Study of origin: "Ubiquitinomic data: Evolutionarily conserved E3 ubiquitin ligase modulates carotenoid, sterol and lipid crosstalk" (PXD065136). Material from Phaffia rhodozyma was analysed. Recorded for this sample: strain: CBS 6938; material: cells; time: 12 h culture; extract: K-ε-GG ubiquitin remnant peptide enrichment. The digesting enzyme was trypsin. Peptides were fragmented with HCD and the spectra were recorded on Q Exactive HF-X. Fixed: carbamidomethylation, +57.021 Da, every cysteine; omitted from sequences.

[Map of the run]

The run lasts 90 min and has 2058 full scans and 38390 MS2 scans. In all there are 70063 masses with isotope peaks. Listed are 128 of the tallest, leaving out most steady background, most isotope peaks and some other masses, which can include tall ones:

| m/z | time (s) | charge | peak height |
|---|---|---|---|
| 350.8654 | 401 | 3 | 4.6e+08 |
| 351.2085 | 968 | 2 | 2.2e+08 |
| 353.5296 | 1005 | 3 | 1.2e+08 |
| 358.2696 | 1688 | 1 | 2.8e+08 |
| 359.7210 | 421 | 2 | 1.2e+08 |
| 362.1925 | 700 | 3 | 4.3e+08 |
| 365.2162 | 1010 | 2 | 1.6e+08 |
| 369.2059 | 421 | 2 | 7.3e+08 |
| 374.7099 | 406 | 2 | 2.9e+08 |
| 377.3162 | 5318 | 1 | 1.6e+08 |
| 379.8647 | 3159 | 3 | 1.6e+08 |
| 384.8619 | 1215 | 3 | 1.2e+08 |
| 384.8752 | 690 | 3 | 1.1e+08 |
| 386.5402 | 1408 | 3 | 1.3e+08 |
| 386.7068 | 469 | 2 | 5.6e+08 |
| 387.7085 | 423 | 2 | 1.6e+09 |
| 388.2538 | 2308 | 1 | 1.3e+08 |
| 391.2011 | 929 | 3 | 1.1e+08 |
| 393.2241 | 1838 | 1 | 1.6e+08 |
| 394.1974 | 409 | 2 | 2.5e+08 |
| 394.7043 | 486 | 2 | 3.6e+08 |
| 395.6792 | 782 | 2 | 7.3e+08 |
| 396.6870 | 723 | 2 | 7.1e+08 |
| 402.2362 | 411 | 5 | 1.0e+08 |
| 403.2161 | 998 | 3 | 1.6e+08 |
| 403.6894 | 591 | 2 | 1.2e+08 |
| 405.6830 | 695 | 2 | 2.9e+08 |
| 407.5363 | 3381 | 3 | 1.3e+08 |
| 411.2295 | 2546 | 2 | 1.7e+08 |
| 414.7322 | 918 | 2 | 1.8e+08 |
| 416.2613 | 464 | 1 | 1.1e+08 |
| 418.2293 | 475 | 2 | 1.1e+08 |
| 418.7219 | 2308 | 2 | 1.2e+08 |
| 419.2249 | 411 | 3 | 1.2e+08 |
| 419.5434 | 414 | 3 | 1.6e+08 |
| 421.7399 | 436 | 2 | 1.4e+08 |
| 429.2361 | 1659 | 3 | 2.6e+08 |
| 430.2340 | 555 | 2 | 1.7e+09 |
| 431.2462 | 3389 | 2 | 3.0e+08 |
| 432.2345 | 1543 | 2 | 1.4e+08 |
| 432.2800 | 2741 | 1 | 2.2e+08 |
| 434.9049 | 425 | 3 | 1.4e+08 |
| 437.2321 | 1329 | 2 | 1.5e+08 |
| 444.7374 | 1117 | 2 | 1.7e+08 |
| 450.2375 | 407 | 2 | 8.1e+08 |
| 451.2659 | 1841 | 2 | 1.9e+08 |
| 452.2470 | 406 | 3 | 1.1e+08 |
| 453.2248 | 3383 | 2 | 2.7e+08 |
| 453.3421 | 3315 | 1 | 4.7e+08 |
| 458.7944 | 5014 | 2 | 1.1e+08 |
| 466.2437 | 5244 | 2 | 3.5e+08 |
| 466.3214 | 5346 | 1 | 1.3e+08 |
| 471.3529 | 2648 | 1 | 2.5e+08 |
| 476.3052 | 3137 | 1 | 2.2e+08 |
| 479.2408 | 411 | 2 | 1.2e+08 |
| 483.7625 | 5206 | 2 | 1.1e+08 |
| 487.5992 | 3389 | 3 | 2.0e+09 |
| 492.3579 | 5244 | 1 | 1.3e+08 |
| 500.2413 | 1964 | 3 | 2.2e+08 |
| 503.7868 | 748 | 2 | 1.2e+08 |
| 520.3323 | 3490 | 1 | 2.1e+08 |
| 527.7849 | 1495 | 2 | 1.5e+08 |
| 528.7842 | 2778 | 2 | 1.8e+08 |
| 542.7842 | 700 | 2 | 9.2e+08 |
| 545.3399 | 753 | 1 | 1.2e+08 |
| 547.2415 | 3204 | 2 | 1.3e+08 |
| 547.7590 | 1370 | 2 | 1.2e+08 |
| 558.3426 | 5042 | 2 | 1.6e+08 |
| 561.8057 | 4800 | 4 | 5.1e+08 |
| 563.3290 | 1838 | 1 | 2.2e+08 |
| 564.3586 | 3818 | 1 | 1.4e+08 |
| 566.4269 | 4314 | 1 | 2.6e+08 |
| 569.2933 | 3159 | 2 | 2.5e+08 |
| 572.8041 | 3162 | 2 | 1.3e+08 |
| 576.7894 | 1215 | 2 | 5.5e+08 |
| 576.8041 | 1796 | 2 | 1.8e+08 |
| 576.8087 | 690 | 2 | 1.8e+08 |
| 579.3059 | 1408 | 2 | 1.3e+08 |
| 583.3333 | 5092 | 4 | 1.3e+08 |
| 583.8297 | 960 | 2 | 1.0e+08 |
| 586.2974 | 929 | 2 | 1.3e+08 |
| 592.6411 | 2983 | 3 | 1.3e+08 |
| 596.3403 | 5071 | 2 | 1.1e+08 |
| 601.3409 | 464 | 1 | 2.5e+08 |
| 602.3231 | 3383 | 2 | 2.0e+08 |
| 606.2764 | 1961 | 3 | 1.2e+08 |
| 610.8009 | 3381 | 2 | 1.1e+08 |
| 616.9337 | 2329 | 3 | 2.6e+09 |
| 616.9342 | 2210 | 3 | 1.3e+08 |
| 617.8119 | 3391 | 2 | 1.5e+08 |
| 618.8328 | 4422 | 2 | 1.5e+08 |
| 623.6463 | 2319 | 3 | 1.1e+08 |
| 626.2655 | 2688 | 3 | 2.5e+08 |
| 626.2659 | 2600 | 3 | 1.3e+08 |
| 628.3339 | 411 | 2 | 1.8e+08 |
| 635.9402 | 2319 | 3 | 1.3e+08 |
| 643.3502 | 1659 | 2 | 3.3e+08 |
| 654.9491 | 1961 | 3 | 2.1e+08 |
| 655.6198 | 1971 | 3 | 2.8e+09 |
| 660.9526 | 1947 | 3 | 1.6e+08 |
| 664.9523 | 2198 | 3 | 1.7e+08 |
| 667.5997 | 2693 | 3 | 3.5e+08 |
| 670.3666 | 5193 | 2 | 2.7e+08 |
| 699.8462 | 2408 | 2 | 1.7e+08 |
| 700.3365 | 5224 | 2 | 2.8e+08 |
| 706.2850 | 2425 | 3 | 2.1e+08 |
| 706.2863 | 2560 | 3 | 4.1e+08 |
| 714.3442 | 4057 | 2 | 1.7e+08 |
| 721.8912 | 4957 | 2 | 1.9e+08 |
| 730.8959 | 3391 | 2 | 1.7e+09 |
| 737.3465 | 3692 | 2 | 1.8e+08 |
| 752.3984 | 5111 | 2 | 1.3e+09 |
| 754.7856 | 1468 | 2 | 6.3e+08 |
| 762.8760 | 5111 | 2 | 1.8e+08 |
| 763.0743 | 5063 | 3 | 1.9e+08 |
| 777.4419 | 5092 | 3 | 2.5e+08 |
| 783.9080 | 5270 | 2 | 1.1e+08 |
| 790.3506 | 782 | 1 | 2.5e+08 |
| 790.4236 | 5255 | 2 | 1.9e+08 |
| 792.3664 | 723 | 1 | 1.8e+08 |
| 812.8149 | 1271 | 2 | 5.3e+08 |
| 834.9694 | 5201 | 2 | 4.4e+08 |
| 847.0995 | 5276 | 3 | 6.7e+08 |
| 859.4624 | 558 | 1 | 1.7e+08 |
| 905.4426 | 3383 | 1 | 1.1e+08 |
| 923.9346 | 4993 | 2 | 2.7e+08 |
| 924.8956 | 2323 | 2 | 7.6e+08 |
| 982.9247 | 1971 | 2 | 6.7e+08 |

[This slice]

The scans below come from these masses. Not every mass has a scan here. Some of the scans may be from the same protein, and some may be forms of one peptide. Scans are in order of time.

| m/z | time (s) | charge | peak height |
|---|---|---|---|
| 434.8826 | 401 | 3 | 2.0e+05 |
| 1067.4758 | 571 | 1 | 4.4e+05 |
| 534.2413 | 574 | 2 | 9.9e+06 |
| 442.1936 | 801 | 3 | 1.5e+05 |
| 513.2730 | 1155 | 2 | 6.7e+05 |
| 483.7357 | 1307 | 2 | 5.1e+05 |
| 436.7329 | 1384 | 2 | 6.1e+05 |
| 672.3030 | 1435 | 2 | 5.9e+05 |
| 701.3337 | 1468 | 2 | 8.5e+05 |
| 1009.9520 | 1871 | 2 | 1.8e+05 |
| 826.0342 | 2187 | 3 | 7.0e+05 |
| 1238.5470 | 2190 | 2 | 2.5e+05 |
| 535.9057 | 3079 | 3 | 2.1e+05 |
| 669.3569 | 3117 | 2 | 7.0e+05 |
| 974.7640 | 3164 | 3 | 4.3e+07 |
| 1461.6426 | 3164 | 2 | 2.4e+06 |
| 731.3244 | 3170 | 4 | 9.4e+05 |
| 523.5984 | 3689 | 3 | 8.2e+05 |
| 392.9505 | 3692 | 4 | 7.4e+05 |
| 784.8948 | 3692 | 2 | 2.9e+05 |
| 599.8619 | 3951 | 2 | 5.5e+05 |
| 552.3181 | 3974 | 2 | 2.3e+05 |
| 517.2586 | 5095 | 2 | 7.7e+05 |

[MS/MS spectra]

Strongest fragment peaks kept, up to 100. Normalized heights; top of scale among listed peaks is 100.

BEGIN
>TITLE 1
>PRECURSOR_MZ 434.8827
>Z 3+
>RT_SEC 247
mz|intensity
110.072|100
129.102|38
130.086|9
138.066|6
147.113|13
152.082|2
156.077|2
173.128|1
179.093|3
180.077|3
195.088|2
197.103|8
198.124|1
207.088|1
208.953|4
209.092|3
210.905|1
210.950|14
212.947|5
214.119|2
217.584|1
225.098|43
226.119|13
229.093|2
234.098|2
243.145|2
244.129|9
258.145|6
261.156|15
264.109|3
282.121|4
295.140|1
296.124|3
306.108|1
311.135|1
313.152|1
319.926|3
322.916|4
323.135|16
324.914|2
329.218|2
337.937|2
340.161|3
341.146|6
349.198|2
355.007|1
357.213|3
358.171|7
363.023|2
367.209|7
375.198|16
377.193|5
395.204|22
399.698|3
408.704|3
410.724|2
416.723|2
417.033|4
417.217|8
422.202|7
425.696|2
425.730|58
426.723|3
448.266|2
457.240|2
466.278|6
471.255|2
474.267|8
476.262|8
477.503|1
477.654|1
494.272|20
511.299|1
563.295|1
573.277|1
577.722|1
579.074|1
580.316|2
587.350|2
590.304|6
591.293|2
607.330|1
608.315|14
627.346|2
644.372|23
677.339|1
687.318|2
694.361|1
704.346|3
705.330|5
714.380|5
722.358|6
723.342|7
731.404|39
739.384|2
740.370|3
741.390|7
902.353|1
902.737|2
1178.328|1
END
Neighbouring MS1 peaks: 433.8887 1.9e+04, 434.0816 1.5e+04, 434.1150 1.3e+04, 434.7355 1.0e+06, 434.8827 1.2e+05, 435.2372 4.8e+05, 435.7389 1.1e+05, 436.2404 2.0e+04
Peak identities: none
Top hit: unassigned
Part of the spectrum fits: HSGLVNNK (2+), giving y1 147.113, b2 225.098, y2 261.156, b3 282.121, y3 375.198, b4 395.204, y4 474.267, b5 494.272, y5 587.350, b6 608.315, y6 644.372, b7 722.358, y7 731.404

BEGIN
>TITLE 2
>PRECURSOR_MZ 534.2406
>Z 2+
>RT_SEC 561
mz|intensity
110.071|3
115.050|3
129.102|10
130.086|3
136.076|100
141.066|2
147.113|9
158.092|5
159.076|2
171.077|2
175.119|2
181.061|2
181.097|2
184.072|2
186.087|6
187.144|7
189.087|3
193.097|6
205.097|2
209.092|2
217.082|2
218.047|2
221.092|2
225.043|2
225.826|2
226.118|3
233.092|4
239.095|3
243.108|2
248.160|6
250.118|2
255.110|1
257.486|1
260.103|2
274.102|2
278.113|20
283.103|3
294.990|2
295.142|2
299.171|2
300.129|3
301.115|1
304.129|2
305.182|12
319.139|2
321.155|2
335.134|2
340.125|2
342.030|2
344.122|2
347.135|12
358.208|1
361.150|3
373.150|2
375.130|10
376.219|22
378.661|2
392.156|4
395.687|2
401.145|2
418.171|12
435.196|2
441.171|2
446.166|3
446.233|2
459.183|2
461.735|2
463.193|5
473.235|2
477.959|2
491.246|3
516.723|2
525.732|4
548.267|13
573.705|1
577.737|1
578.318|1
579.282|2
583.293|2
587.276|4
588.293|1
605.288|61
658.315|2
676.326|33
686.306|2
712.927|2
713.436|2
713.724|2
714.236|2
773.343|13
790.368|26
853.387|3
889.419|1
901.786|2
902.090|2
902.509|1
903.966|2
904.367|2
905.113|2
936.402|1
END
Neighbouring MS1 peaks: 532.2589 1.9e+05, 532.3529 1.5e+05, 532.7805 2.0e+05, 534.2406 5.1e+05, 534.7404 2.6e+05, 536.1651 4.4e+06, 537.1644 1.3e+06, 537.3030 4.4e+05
Peak identities:
147.113,y1 +K
248.160,y2 +T
305.182,y3 +G
376.219,y4 +A
491.246,y5 +D
548.267,y6 +G
605.288,y7 +G
676.326,y8 +A
790.368,y9 +N
395.687,y9^2
115.050,b2 +GG
278.113,b3 +Y
392.156,b4 +N
463.193,b5 +A
129.102,y1-18
130.086,y1-17
358.208,y4-18
473.235,y5-18
587.276,y7-18
658.315,y8-18
773.343,y9-17
936.402,y10-17
260.103,b3-18
375.130,b4-17
446.166,b5-17
250.118,a3
435.196,a5
525.732,prec-17^2
141.066,int(GT-18)
158.092,int(NA-28)
159.076,int(GT)
186.087,int(NA)
193.097,int(GY-28)
221.092,int(GY)
243.108,int(NAG)
300.129,int(NAGG)
301.115,int(AGGD)
335.134,int(GYN)
136.076,immonium Y
Top hit: GGYNAGGDAGTK [almost certain, 99%]
Protein: Ps16 protein (A0A0F7SR68, Phaffia rhodozyma)

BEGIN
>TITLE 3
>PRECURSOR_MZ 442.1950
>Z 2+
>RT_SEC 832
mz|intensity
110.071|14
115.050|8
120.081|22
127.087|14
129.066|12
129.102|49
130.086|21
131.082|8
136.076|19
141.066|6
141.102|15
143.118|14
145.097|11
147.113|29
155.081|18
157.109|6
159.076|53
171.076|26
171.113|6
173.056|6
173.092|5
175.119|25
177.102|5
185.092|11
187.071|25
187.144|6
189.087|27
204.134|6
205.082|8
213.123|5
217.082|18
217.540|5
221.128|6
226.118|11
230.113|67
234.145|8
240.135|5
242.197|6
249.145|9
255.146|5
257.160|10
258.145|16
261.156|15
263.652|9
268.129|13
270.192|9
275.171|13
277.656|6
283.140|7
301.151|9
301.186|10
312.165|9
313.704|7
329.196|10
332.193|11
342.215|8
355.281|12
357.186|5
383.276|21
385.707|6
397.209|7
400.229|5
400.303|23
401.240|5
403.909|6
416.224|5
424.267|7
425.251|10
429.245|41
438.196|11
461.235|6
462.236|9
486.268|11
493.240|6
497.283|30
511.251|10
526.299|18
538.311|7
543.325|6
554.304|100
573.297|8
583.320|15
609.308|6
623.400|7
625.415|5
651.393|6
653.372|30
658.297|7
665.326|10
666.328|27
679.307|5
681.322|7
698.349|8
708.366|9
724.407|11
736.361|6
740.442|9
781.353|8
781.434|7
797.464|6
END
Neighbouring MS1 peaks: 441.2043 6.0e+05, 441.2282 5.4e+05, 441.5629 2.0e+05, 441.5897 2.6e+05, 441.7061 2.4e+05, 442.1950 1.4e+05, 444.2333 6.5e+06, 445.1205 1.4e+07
Peak identities:
147.113,y1 +K
204.134,y2 +G
275.171,y3 +A
493.240,y5 +M[+15.9949]A
217.082,b2 +ES
129.102,y1-18
130.086,y1-17
257.160,y3-18
258.145,y3-17
429.245,y5-64
189.087,a2
Top hit: ESSSM[+15.9949]AAGK [more likely than not, 80%]; something else [less likely, 20%]
Protein: Ypt/Rab GTPase activating protein (A0A0F7SLV2, Phaffia rhodozyma), if the peptide is right

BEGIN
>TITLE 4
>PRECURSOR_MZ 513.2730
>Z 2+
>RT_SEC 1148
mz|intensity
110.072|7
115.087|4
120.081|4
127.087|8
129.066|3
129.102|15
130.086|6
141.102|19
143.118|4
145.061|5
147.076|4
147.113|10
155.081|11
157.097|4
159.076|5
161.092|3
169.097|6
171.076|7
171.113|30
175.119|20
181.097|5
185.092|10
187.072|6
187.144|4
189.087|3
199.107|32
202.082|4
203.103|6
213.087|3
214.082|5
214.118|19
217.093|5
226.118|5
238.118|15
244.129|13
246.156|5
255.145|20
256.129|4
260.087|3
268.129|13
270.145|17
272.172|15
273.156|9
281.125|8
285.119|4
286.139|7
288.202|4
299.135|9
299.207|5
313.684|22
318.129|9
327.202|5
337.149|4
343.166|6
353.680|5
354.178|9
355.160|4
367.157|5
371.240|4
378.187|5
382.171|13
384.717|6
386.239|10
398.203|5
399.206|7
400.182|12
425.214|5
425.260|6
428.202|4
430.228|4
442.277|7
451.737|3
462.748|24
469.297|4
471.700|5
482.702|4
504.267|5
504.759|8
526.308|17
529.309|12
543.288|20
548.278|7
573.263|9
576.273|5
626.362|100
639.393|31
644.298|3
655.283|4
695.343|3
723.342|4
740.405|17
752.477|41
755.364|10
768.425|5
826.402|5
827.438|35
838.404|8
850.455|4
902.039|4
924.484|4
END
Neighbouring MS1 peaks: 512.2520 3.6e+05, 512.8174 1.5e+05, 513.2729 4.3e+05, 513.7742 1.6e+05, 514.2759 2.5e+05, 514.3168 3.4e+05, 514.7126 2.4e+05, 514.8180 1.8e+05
Peak identities:
175.119,y1 +R
272.172,y2 +P
371.240,y3 +V
442.277,y4 +A
529.309,y5 +S
626.362,y6 +P
313.684,y6^2
740.405,y7 +N
827.438,y8 +S
924.484,y9 +P
462.748,y9^2
199.107,b2 +TP
286.139,b3 +S
400.182,b4 +N
255.145,y2-17
181.097,b2-18
268.129,b3-18
382.171,b4-18
171.113,a2
504.267,prec-18^2
504.759,prec-17^2
157.097,int(PS-28)
159.076,int(SA)
185.092,int(PS)
202.082,int(SN)
238.118,int(PSA-18)
256.129,int(PSA)
281.125,int(PSN-18)
299.135,int(PSN)
Top hit: TPSNPSAVPR [almost certain, 99%]
Protein: PHD Zn-finger proteins (A0A0F7SFR0, Phaffia rhodozyma)

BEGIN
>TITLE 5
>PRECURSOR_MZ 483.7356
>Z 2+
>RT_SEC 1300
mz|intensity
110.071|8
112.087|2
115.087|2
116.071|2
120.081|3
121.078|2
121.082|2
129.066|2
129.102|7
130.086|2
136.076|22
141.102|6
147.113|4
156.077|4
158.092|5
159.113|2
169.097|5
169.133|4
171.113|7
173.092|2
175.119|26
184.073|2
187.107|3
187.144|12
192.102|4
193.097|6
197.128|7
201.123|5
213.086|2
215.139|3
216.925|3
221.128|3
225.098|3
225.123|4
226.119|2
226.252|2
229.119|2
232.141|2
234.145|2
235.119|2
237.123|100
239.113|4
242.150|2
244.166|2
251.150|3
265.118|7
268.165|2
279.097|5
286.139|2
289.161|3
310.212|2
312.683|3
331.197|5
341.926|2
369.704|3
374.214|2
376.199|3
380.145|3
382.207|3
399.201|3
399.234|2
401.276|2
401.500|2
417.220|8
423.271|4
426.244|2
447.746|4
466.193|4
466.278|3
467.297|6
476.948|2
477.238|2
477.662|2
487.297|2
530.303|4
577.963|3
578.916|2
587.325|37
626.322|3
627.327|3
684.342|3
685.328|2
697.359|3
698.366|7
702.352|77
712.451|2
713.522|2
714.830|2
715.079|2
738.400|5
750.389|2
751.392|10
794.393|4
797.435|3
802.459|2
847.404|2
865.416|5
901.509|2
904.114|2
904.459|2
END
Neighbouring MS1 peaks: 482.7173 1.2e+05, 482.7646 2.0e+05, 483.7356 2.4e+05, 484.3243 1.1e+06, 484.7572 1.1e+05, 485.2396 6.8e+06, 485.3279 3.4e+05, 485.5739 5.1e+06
Peak identities:
175.119,y1 +R
289.161,y2 +N
417.220,y3 +Q
530.303,y4 +L
587.325,y5 +G
702.352,y6 +D
865.416,y7 +Y
265.118,b2 +TY
380.145,b3 +D
158.092,y1-17
684.342,y6-18
685.328,y6-17
847.404,y7-18
237.123,a2
171.113,int(GL)
242.150,int(LQ)
279.097,int(YD)
286.139,int(DGL)
112.087,immonium R-17
136.076,immonium Y
Top hit: TYDGLQNR [almost certain, 99%]
Protein: Serine/threonine specific protein phosphatase PP1, catalytic subunit (A0A0F7SQ22, Phaffia rhodozyma)

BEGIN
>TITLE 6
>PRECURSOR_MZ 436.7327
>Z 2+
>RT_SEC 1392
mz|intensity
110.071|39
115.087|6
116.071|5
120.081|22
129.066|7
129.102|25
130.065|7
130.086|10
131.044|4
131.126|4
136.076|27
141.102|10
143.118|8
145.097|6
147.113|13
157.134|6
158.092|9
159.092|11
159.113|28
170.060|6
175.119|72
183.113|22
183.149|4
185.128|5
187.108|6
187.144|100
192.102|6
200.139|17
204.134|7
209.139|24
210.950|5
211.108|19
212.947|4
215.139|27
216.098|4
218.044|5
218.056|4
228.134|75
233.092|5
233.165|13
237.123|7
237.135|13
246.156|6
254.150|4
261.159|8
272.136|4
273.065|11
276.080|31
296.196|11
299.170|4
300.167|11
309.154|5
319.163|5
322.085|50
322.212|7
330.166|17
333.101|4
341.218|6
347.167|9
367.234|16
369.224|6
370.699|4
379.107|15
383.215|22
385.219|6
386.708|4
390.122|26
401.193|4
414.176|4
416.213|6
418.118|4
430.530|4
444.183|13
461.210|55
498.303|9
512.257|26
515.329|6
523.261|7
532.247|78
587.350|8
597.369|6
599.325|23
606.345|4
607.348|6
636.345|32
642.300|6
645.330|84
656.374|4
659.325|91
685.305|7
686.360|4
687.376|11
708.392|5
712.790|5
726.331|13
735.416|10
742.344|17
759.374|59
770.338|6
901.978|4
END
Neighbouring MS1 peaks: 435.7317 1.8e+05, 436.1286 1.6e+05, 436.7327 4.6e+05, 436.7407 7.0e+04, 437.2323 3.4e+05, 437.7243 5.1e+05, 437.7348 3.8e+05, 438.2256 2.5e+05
Peak identities:
175.119,y1 +R
347.167,y3 +GD
461.210,y4 +N
532.247,y5 +A
645.330,y6 +L
759.374,y7 +N
228.134,b2 +IN
341.218,b3 +L
158.092,y1-17
272.136,y2-18
444.183,y4-17
742.344,y7-17
211.108,b2-17
200.139,a2
299.170,int(NLA)
Top hit: INLANGDR [almost certain, 99%]
Protein: Ps16 protein (A0A0F7SR68, Phaffia rhodozyma)

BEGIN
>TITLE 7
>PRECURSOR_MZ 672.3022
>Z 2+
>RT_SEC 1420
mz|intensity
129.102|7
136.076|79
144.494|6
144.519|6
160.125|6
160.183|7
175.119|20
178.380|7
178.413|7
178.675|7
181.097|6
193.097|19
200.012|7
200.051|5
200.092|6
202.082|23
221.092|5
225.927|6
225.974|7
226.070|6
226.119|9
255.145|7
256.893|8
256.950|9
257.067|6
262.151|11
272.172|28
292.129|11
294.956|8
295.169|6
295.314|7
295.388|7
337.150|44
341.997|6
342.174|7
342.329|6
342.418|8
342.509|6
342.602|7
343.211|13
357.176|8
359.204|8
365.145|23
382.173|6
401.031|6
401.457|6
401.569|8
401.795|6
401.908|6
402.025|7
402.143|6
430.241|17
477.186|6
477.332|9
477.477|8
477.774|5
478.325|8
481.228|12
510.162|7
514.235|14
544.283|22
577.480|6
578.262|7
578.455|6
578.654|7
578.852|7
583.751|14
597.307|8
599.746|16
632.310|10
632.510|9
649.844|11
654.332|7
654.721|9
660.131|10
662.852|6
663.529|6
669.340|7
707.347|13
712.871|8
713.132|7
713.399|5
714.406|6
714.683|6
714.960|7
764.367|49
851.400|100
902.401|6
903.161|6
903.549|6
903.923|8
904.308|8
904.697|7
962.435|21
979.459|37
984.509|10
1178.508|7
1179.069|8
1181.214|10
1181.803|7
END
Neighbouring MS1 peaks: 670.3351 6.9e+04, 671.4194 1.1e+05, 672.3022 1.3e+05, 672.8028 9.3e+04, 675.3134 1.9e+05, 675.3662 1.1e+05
Peak identities:
175.119,y1 +R
272.172,y2 +P
343.211,y3 +A
430.241,y4 +S
544.283,y5 +N
707.347,y6 +Y
764.367,y7 +G
851.400,y8 +S
979.459,y9 +Q
202.082,b3 +SGG
365.145,b4 +Y
255.145,y2-17
962.435,y9-17
481.228,y9-18^2
337.150,a4
193.097,int(GY-28)
221.092,int(GY)
292.129,int(YQ)
136.076,immonium Y
Top hit: SGGYQSGYNSAPR [almost certain, 99%]
Protein: Ps16 protein (A0A0F7SR68, Phaffia rhodozyma)

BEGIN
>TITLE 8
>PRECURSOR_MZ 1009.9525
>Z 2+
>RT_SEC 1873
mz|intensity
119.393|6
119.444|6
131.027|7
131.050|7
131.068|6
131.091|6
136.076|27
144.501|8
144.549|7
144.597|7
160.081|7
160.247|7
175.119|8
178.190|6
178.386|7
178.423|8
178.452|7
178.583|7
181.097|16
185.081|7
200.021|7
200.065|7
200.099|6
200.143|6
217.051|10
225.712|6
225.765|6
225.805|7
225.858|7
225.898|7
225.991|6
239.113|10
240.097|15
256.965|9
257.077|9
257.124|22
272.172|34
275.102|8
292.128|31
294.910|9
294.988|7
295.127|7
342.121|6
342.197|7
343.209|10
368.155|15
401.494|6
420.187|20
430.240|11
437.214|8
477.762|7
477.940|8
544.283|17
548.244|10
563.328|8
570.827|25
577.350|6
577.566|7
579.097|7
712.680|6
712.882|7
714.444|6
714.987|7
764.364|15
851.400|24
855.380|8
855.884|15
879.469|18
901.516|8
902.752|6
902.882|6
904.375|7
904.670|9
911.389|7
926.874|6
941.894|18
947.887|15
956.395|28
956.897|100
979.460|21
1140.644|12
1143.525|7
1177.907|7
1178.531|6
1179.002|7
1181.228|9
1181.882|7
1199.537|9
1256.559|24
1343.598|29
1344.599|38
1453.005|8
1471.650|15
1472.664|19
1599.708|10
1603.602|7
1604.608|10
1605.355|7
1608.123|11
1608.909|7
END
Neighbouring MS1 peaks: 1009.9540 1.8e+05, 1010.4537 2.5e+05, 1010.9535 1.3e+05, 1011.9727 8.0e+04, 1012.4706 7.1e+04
Relative to scan 7, this peptide measures about 675.30 Da heavier. Recurring here: scan 7's y1, y2, y3, y4, y5, y7, y8 and y9.
Peak identities:
175.119,y1 +R
272.172,y2 +P
343.209,y3 +A
430.240,y4 +S
544.283,y5 +N
764.364,y7 +GY
851.400,y8 +S
979.460,y9 +Q
1199.537,y11 +GY
1256.559,y12 +G
1343.598,y13 +S
1471.650,y14 +Q
1599.708,y15 +Q
292.128,b2 +YQ
420.187,b3 +Q
548.244,b4 +Q
855.380,y16-18^2
855.884,y16-17^2
275.102,b2-17
136.076,immonium Y
1344.599,y13+i
1472.664,y14+i
Top hit: YQQQQSGGYQSGYNSAPR [almost certain, 99%]
Protein: Ps16 protein (A0A0F7SR68, Phaffia rhodozyma)

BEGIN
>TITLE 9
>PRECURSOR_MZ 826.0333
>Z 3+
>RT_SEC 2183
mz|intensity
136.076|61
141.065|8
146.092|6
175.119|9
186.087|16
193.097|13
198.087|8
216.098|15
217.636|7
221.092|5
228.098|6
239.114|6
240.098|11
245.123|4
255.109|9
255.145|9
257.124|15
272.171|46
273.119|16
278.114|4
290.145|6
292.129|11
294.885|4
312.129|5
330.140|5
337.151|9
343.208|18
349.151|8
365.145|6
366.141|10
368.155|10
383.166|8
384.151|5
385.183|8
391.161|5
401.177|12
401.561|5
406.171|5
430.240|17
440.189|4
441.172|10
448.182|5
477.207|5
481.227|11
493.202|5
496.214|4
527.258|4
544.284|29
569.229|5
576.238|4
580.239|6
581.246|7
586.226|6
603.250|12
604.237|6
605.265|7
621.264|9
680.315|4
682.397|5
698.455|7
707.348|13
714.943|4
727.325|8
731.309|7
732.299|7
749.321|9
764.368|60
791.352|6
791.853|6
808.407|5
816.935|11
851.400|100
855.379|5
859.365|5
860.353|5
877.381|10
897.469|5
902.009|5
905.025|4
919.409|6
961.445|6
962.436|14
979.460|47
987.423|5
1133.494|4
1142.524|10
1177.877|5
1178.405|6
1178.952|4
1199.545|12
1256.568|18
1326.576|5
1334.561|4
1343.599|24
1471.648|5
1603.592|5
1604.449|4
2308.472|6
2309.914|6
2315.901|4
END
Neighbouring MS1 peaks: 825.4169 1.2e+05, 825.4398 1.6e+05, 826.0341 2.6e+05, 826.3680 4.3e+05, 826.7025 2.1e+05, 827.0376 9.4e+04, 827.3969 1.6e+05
Against scan 8, the neutral mass is about 457.19 Da heavier. Recurring here: scan 8's y5, y7, y8, y9, y11, y12, y13 and y14. Moved by the same mass: that scan's b2 to 749.321 (b8 here), b3 to 877.381 (b9 here).
Peak identities:
175.119,y1 +R
272.171,y2 +P
343.208,y3 +A
430.240,y4 +S
544.284,y5 +N
707.348,y6 +Y
764.368,y7 +G
851.400,y8 +S
979.460,y9 +Q
1142.524,y10 +Y
1199.545,y11 +G
1256.568,y12 +G
1343.599,y13 +S
1471.648,y14 +Q
186.087,b3 +GGA
273.119,b4 +S
401.177,b5 +Q
621.264,b7 +GY
749.321,b8 +Q
877.381,b9 +Q
1133.494,b11 +QQ
1334.561,b14 +SGG
255.145,y2-17
527.258,y5-17
961.445,y9-18
962.436,y9-17
481.227,y9-18^2
1326.576,y13-17
727.325,y14-18^2
791.352,y15-18^2
791.853,y15-17^2
855.379,y16-18^2
919.409,y17-18^2
255.109,b4-18
383.166,b5-18
384.151,b5-17
440.189,b6-18
441.172,b6-17
603.250,b7-18
604.237,b7-17
731.309,b8-18
732.299,b8-17
859.365,b9-18
860.353,b9-17
987.423,b10-18
245.123,a4
193.097,int(GY-28)
198.087,int(SQ-18)
216.098,int(SQ)
221.092,int(GY)
257.124,int(QQ)
278.114,int(YN)
292.129,int(YQ)
330.140,int(QSGG)
349.151,int(QGY)
365.145,int(YNS)
385.183,int(QQQ)
406.171,int(GGYQ)
477.207,int(QGYQ)
136.076,immonium Y
Top hit: GGASQGYQQQQSGGYQSGYNSAPR [almost certain, 99%]
Protein: Ps16 protein (A0A0F7SR68, Phaffia rhodozyma)

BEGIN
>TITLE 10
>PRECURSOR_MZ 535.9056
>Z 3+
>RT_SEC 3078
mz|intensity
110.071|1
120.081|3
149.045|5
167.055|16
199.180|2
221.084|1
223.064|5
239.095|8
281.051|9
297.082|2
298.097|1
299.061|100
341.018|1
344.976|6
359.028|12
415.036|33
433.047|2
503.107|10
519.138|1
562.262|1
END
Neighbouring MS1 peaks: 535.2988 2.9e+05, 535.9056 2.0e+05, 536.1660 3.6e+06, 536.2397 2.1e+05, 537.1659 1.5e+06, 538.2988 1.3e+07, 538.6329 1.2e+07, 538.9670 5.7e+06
Peak identities: none
Top hit: none found

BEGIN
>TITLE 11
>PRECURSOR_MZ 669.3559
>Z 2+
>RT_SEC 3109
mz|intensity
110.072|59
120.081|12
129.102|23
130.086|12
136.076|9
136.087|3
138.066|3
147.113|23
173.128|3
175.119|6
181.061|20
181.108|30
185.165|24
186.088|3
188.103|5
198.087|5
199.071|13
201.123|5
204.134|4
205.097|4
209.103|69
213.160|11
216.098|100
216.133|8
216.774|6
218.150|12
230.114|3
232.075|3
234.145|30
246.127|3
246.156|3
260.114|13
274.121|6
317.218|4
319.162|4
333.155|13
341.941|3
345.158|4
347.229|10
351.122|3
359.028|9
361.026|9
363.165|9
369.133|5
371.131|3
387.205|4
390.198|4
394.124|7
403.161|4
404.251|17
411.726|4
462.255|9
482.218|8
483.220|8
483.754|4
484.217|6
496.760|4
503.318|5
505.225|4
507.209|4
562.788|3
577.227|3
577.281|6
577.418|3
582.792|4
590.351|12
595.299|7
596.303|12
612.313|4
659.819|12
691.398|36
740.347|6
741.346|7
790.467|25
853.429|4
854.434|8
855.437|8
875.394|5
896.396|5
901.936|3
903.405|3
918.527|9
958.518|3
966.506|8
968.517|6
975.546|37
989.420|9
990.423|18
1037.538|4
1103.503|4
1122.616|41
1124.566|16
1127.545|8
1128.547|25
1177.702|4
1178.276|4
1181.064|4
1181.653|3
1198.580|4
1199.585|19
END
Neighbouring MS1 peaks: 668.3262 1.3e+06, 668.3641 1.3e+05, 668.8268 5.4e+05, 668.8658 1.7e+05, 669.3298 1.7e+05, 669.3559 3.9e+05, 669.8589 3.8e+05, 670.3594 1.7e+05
Peak identities:
147.113,y1 +K
218.150,y2 +A
317.218,y3 +V
404.251,y4 +S
503.318,y5 +V
590.351,y6 +S
691.398,y7 +T
790.467,y8 +V
918.527,y9 +Q
975.546,y10 +G
1122.616,y11 +F
216.098,b2 +SQ
363.165,b3 +F
129.102,y1-18
130.086,y1-17
201.123,y2-17
958.518,y10-17
198.087,b2-18
199.071,b2-17
345.158,b3-18
403.161,b4-17
188.103,a2
333.155,int(QFG)
120.081,immonium F
Top hit: SQFGQVTSVSVAK [almost certain, 99%]
Protein: Ps16 protein (A0A0F7SR68, Phaffia rhodozyma)

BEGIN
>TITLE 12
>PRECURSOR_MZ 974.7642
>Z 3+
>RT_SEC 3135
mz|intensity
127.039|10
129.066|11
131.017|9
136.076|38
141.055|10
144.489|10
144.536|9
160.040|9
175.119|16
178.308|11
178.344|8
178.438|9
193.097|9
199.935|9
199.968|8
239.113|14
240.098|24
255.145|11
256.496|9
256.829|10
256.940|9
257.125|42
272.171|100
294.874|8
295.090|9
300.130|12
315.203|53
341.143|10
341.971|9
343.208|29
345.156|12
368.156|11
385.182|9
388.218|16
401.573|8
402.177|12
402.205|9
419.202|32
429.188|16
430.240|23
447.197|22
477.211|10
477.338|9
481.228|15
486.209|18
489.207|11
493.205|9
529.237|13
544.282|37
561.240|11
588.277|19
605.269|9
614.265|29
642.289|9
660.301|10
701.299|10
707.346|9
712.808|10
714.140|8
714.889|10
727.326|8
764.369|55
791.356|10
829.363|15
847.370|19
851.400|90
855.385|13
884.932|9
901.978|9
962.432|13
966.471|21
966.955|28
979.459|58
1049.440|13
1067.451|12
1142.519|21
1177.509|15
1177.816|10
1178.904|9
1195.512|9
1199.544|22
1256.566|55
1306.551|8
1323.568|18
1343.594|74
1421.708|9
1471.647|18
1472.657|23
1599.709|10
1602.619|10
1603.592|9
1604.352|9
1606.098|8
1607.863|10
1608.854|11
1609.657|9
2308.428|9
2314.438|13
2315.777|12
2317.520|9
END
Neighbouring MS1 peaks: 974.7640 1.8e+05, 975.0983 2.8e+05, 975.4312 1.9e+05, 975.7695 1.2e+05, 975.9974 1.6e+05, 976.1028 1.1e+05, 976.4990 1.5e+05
Relative to scan 9, this peptide measures about 446.19 Da heavier. Recurring here: scan 9's y7, y8, y9, y10, y11, y12, y13 and y14. Shifted by that mass: scan 9's b5 to 847.370 (b11 here), b7 to 1067.451 (b13 here), b8 to 1195.512 (b14 here), b9 to 1323.568 (b15 here).
Peak identities:
175.119,y1 +R
272.171,y2 +P
343.208,y3 +A
430.240,y4 +S
544.282,y5 +N
707.346,y6 +Y
764.369,y7 +G
851.400,y8 +S
979.459,y9 +Q
1142.519,y10 +Y
1199.544,y11 +G
1256.566,y12 +G
1343.594,y13 +S
1471.647,y14 +Q
1599.709,y15 +Q
300.130,b5
447.197,b6 +F
561.240,b8 +GG
847.370,b11 +ASQ
1067.451,b13 +GY
1195.512,b14 +Q
1323.568,b15 +Q
255.145,y2-17
962.432,y9-17
481.228,y9-18^2
727.326,y14-18^2
791.356,y15-18^2
855.385,y16-18^2
429.188,b6-18
486.209,b7-18
614.265,b9-18
701.299,b10-18
829.363,b11-18
1049.440,b13-18
1177.509,b14-18
1306.551,b15-17
419.202,a6
129.066,int(GA)
257.125,int(QQ)
385.182,int(QQQ)
477.211,int(QGYQ)
136.076,immonium Y
1472.657,y14+i
Top hit: GGAGGFGGASQGYQQQQSGGYQSGYNSAPR [almost certain, 99%]
Protein: Ps16 protein (A0A0F7SR68, Phaffia rhodozyma)

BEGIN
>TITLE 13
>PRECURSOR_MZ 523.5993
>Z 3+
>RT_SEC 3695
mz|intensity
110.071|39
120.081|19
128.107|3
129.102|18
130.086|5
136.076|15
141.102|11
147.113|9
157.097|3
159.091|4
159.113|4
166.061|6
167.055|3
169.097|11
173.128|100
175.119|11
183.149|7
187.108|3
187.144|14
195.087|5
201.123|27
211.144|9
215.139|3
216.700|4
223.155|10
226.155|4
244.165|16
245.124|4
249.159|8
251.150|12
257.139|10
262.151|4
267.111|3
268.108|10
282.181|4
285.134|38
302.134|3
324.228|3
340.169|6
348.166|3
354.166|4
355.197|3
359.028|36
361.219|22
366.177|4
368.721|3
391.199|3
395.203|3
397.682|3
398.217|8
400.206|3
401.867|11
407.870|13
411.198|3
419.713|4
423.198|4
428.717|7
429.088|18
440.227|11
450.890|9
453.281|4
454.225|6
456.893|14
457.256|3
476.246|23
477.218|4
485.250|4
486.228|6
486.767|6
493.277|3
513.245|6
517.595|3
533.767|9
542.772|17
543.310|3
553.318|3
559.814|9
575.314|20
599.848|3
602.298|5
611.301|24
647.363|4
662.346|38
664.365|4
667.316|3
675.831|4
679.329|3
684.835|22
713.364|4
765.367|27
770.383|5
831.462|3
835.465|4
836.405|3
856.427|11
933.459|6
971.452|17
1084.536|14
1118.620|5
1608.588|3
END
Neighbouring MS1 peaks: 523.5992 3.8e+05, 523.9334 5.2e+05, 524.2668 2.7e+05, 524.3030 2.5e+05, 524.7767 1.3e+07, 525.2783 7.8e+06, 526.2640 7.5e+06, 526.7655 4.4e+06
Peak identities:
175.119,y1 +R
262.151,y2 +S
361.219,y3 +V
476.246,y4 +D
575.314,y5 +V
662.346,y6 +S
400.206,y7^2 +H
856.427,y8 +G
428.717,y8^2
971.452,y9 +D
486.228,y9^2
1084.536,y10 +L
542.772,y10^2
611.301,y11^2 +H
407.870,y11^3
684.835,y12^2 +F
456.893,y12^3
201.123,b2 +TV
485.250,b4 +FH
713.364,b6 +LD
770.383,b7 +G
454.225,b8^2 +H
245.124,y2-17
391.199,y7-18^2
419.713,y8-18^2
533.767,y10-18^2
602.298,y11-18^2
675.831,y12-18^2
173.128,a2
457.256,a4
517.595,prec-18^3
159.113,int(SV-28)
169.097,int(SV-18)
187.108,int(SV)
195.087,int(GH)
223.155,int(HL-28)
251.150,int(HL)
257.139,int(FH-28)
285.134,int(FH)
302.134,int(SVD)
366.177,int(HLD)
398.217,int(FHL)
423.198,int(HLDG)
513.245,int(FHLD)
110.071,immonium H
120.081,immonium F
Top hit: TVFHLDGHSVDVSR [almost certain, 99%]
Protein: -domain-containing protein (A0A0F7SJG9, Phaffia rhodozyma)

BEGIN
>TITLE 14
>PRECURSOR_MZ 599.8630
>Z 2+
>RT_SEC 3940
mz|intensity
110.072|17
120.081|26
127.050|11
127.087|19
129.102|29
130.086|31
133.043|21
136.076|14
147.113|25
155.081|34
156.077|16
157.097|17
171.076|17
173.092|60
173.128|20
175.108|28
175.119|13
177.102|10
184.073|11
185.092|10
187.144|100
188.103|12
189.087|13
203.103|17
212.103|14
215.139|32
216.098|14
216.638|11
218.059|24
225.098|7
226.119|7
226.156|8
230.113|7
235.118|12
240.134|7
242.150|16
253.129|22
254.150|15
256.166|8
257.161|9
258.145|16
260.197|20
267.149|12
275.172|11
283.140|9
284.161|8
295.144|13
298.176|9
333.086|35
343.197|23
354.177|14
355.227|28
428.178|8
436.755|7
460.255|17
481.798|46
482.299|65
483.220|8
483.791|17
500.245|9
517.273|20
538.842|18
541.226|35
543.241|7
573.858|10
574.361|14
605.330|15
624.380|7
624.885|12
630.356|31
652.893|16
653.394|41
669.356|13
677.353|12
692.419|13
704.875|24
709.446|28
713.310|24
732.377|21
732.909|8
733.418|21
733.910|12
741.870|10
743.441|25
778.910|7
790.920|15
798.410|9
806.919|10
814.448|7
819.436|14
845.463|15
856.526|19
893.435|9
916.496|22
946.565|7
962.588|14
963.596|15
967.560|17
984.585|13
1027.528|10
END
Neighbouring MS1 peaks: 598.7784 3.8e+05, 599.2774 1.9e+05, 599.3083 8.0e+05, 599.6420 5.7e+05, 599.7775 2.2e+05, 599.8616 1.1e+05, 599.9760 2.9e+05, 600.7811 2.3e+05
Peak identities:
147.113,y1 +K
275.172,y2 +Q
517.273,y4 +NQ
630.356,y5 +L
743.441,y6 +L
856.526,y7 +L
984.585,y8 +Q
215.139,b2 +TI
343.197,b3 +Q
129.102,y1-18
130.086,y1-17
257.161,y2-18
258.145,y2-17
500.245,y4-17
967.560,y8-17
187.144,a2
Top hit: TIQLLLNQQK [almost certain, 99%]
Protein: Ypt/Rab GTPase activating protein (A0A0F7SLV2, Phaffia rhodozyma)

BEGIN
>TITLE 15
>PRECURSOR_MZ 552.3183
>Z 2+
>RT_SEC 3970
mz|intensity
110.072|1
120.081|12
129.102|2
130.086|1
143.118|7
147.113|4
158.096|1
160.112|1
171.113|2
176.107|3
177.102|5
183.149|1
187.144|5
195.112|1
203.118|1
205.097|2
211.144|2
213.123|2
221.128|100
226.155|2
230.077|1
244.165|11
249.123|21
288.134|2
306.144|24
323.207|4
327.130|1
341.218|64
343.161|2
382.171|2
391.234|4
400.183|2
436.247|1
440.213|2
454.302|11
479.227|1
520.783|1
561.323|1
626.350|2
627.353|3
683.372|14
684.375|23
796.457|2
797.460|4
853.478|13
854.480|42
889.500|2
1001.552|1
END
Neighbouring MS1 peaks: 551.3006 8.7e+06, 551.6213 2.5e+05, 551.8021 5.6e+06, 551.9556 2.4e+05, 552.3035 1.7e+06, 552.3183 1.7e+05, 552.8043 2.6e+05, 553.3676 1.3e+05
Peak identities:
147.113,y1 +K
889.500,y8
129.102,y1-18
130.086,y1-17
436.247,y8-18^2
187.144,a2
Top hit: TIQELTASLK [less likely, 35%]; something else [more likely than not, 65%]
Protein: Uncharacterized protein (A0A0F7SID9, Phaffia rhodozyma), if the peptide is right
Further peaks fit a co-eluting peptide: TFGIGGDLPPK (2+), giving y2 244.165, b2 249.123, b3 306.144, y3 341.218, y4 454.302, y6 626.350, y7 683.372, y8 796.457, y9 853.478

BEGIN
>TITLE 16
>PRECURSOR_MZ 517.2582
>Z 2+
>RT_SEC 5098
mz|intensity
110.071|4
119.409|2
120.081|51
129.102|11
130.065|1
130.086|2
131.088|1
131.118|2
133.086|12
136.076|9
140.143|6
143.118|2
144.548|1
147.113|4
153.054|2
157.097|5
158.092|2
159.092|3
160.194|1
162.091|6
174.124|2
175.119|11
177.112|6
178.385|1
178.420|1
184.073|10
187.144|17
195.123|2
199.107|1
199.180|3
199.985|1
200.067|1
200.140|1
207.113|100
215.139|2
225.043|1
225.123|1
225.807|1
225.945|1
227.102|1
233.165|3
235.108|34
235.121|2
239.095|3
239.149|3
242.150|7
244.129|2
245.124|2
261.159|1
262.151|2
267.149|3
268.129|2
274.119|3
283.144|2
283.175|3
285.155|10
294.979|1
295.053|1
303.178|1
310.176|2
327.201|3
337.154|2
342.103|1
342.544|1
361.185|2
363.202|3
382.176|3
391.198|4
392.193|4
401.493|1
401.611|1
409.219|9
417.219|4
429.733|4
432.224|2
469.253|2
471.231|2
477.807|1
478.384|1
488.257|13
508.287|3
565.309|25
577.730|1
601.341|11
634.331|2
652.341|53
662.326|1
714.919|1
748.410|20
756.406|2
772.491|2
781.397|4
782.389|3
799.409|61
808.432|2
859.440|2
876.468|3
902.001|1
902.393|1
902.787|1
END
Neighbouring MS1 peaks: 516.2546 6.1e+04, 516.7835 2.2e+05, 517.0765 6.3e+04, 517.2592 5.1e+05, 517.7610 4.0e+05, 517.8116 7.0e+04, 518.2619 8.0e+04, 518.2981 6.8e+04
Peak identities:
175.119,y1 +R
262.151,y2 +S
409.219,y3 +F
508.287,y4 +V
565.309,y5 +G
652.341,y6 +S
799.409,y7 +F
235.108,b2 +SF
382.176,b3 +F
158.092,y1-17
245.124,y2-17
392.193,y3-17
634.331,y6-18
781.397,y7-18
782.389,y7-17
207.113,a2
129.102,int(GV-28)
157.097,int(GV)
244.129,int(SGV)
391.198,int(FSGV)
120.081,immonium F
Top hit: SFFSGVFSR [almost certain, 99%]
Protein: Origin recognition complex, subunit 3 (A0A0F7SF74, Phaffia rhodozyma)

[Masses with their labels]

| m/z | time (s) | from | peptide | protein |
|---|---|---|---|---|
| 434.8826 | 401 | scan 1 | unknown | - |
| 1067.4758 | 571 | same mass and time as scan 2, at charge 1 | GGYNAGGDAGTK | Ps16 protein (A0A0F7SR68) |
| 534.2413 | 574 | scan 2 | GGYNAGGDAGTK | Ps16 protein (A0A0F7SR68) |
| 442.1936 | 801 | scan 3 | ESSSM[+15.9949]AAGK (uncertain) | Ypt/Rab GTPase activating protein (A0A0F7SLV2), if the peptide is right |
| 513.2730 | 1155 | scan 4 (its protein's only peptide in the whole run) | TPSNPSAVPR | PHD Zn-finger proteins (A0A0F7SFR0) (rests on one peptide) |
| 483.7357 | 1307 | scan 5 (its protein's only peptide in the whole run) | TYDGLQNR | Serine/threonine specific protein phosphatase PP1, catalytic subunit (A0A0F7SQ22) (rests on one peptide) |
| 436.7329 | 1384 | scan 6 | INLANGDR | Ps16 protein (A0A0F7SR68) |
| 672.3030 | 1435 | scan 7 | SGGYQSGYNSAPR | Ps16 protein (A0A0F7SR68) |
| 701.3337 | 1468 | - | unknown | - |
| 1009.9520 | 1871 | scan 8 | YQQQQSGGYQSGYNSAPR | Ps16 protein (A0A0F7SR68) |
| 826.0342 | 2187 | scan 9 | GGASQGYQQQQSGGYQSGYNSAPR | Ps16 protein (A0A0F7SR68) |
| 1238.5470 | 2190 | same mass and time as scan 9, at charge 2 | GGASQGYQQQQSGGYQSGYNSAPR | Ps16 protein (A0A0F7SR68) |
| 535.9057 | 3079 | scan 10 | unknown | - |
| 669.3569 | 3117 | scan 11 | SQFGQVTSVSVAK | Ps16 protein (A0A0F7SR68) |
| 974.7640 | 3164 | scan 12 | GGAGGFGGASQGYQQQQSGGYQSGYNSAPR | Ps16 protein (A0A0F7SR68) |
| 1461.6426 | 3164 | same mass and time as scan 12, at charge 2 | GGAGGFGGASQGYQQQQSGGYQSGYNSAPR | Ps16 protein (A0A0F7SR68) |
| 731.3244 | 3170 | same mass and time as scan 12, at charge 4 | GGAGGFGGASQGYQQQQSGGYQSGYNSAPR | Ps16 protein (A0A0F7SR68) |
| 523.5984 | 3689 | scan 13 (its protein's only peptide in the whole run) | TVFHLDGHSVDVSR | -domain-containing protein (A0A0F7SJG9) (rests on one peptide) |
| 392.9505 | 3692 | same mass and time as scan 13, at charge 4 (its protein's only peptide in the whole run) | TVFHLDGHSVDVSR | -domain-containing protein (A0A0F7SJG9) (rests on one peptide) |
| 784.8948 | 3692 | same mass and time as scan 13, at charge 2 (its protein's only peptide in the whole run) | TVFHLDGHSVDVSR | -domain-containing protein (A0A0F7SJG9) (rests on one peptide) |
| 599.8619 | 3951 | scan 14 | TIQLLLNQQK | Ypt/Rab GTPase activating protein (A0A0F7SLV2) |
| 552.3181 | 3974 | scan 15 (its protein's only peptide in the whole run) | TIQELTASLK (only a guess) | Uncharacterized protein (A0A0F7SID9), if the peptide is right (rests on one peptide) |
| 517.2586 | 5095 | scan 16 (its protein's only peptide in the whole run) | SFFSGVFSR | Origin recognition complex, subunit 3 (A0A0F7SF74) (rests on one peptide) |

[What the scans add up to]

- Scans 2, 6, 7, 8, 9, 11 and 12: 7 peptides of Ps16 protein (A0A0F7SR68, Phaffia rhodozyma). These scans cover residues 76-83, 85-126 and 146-158 of its 238 residues.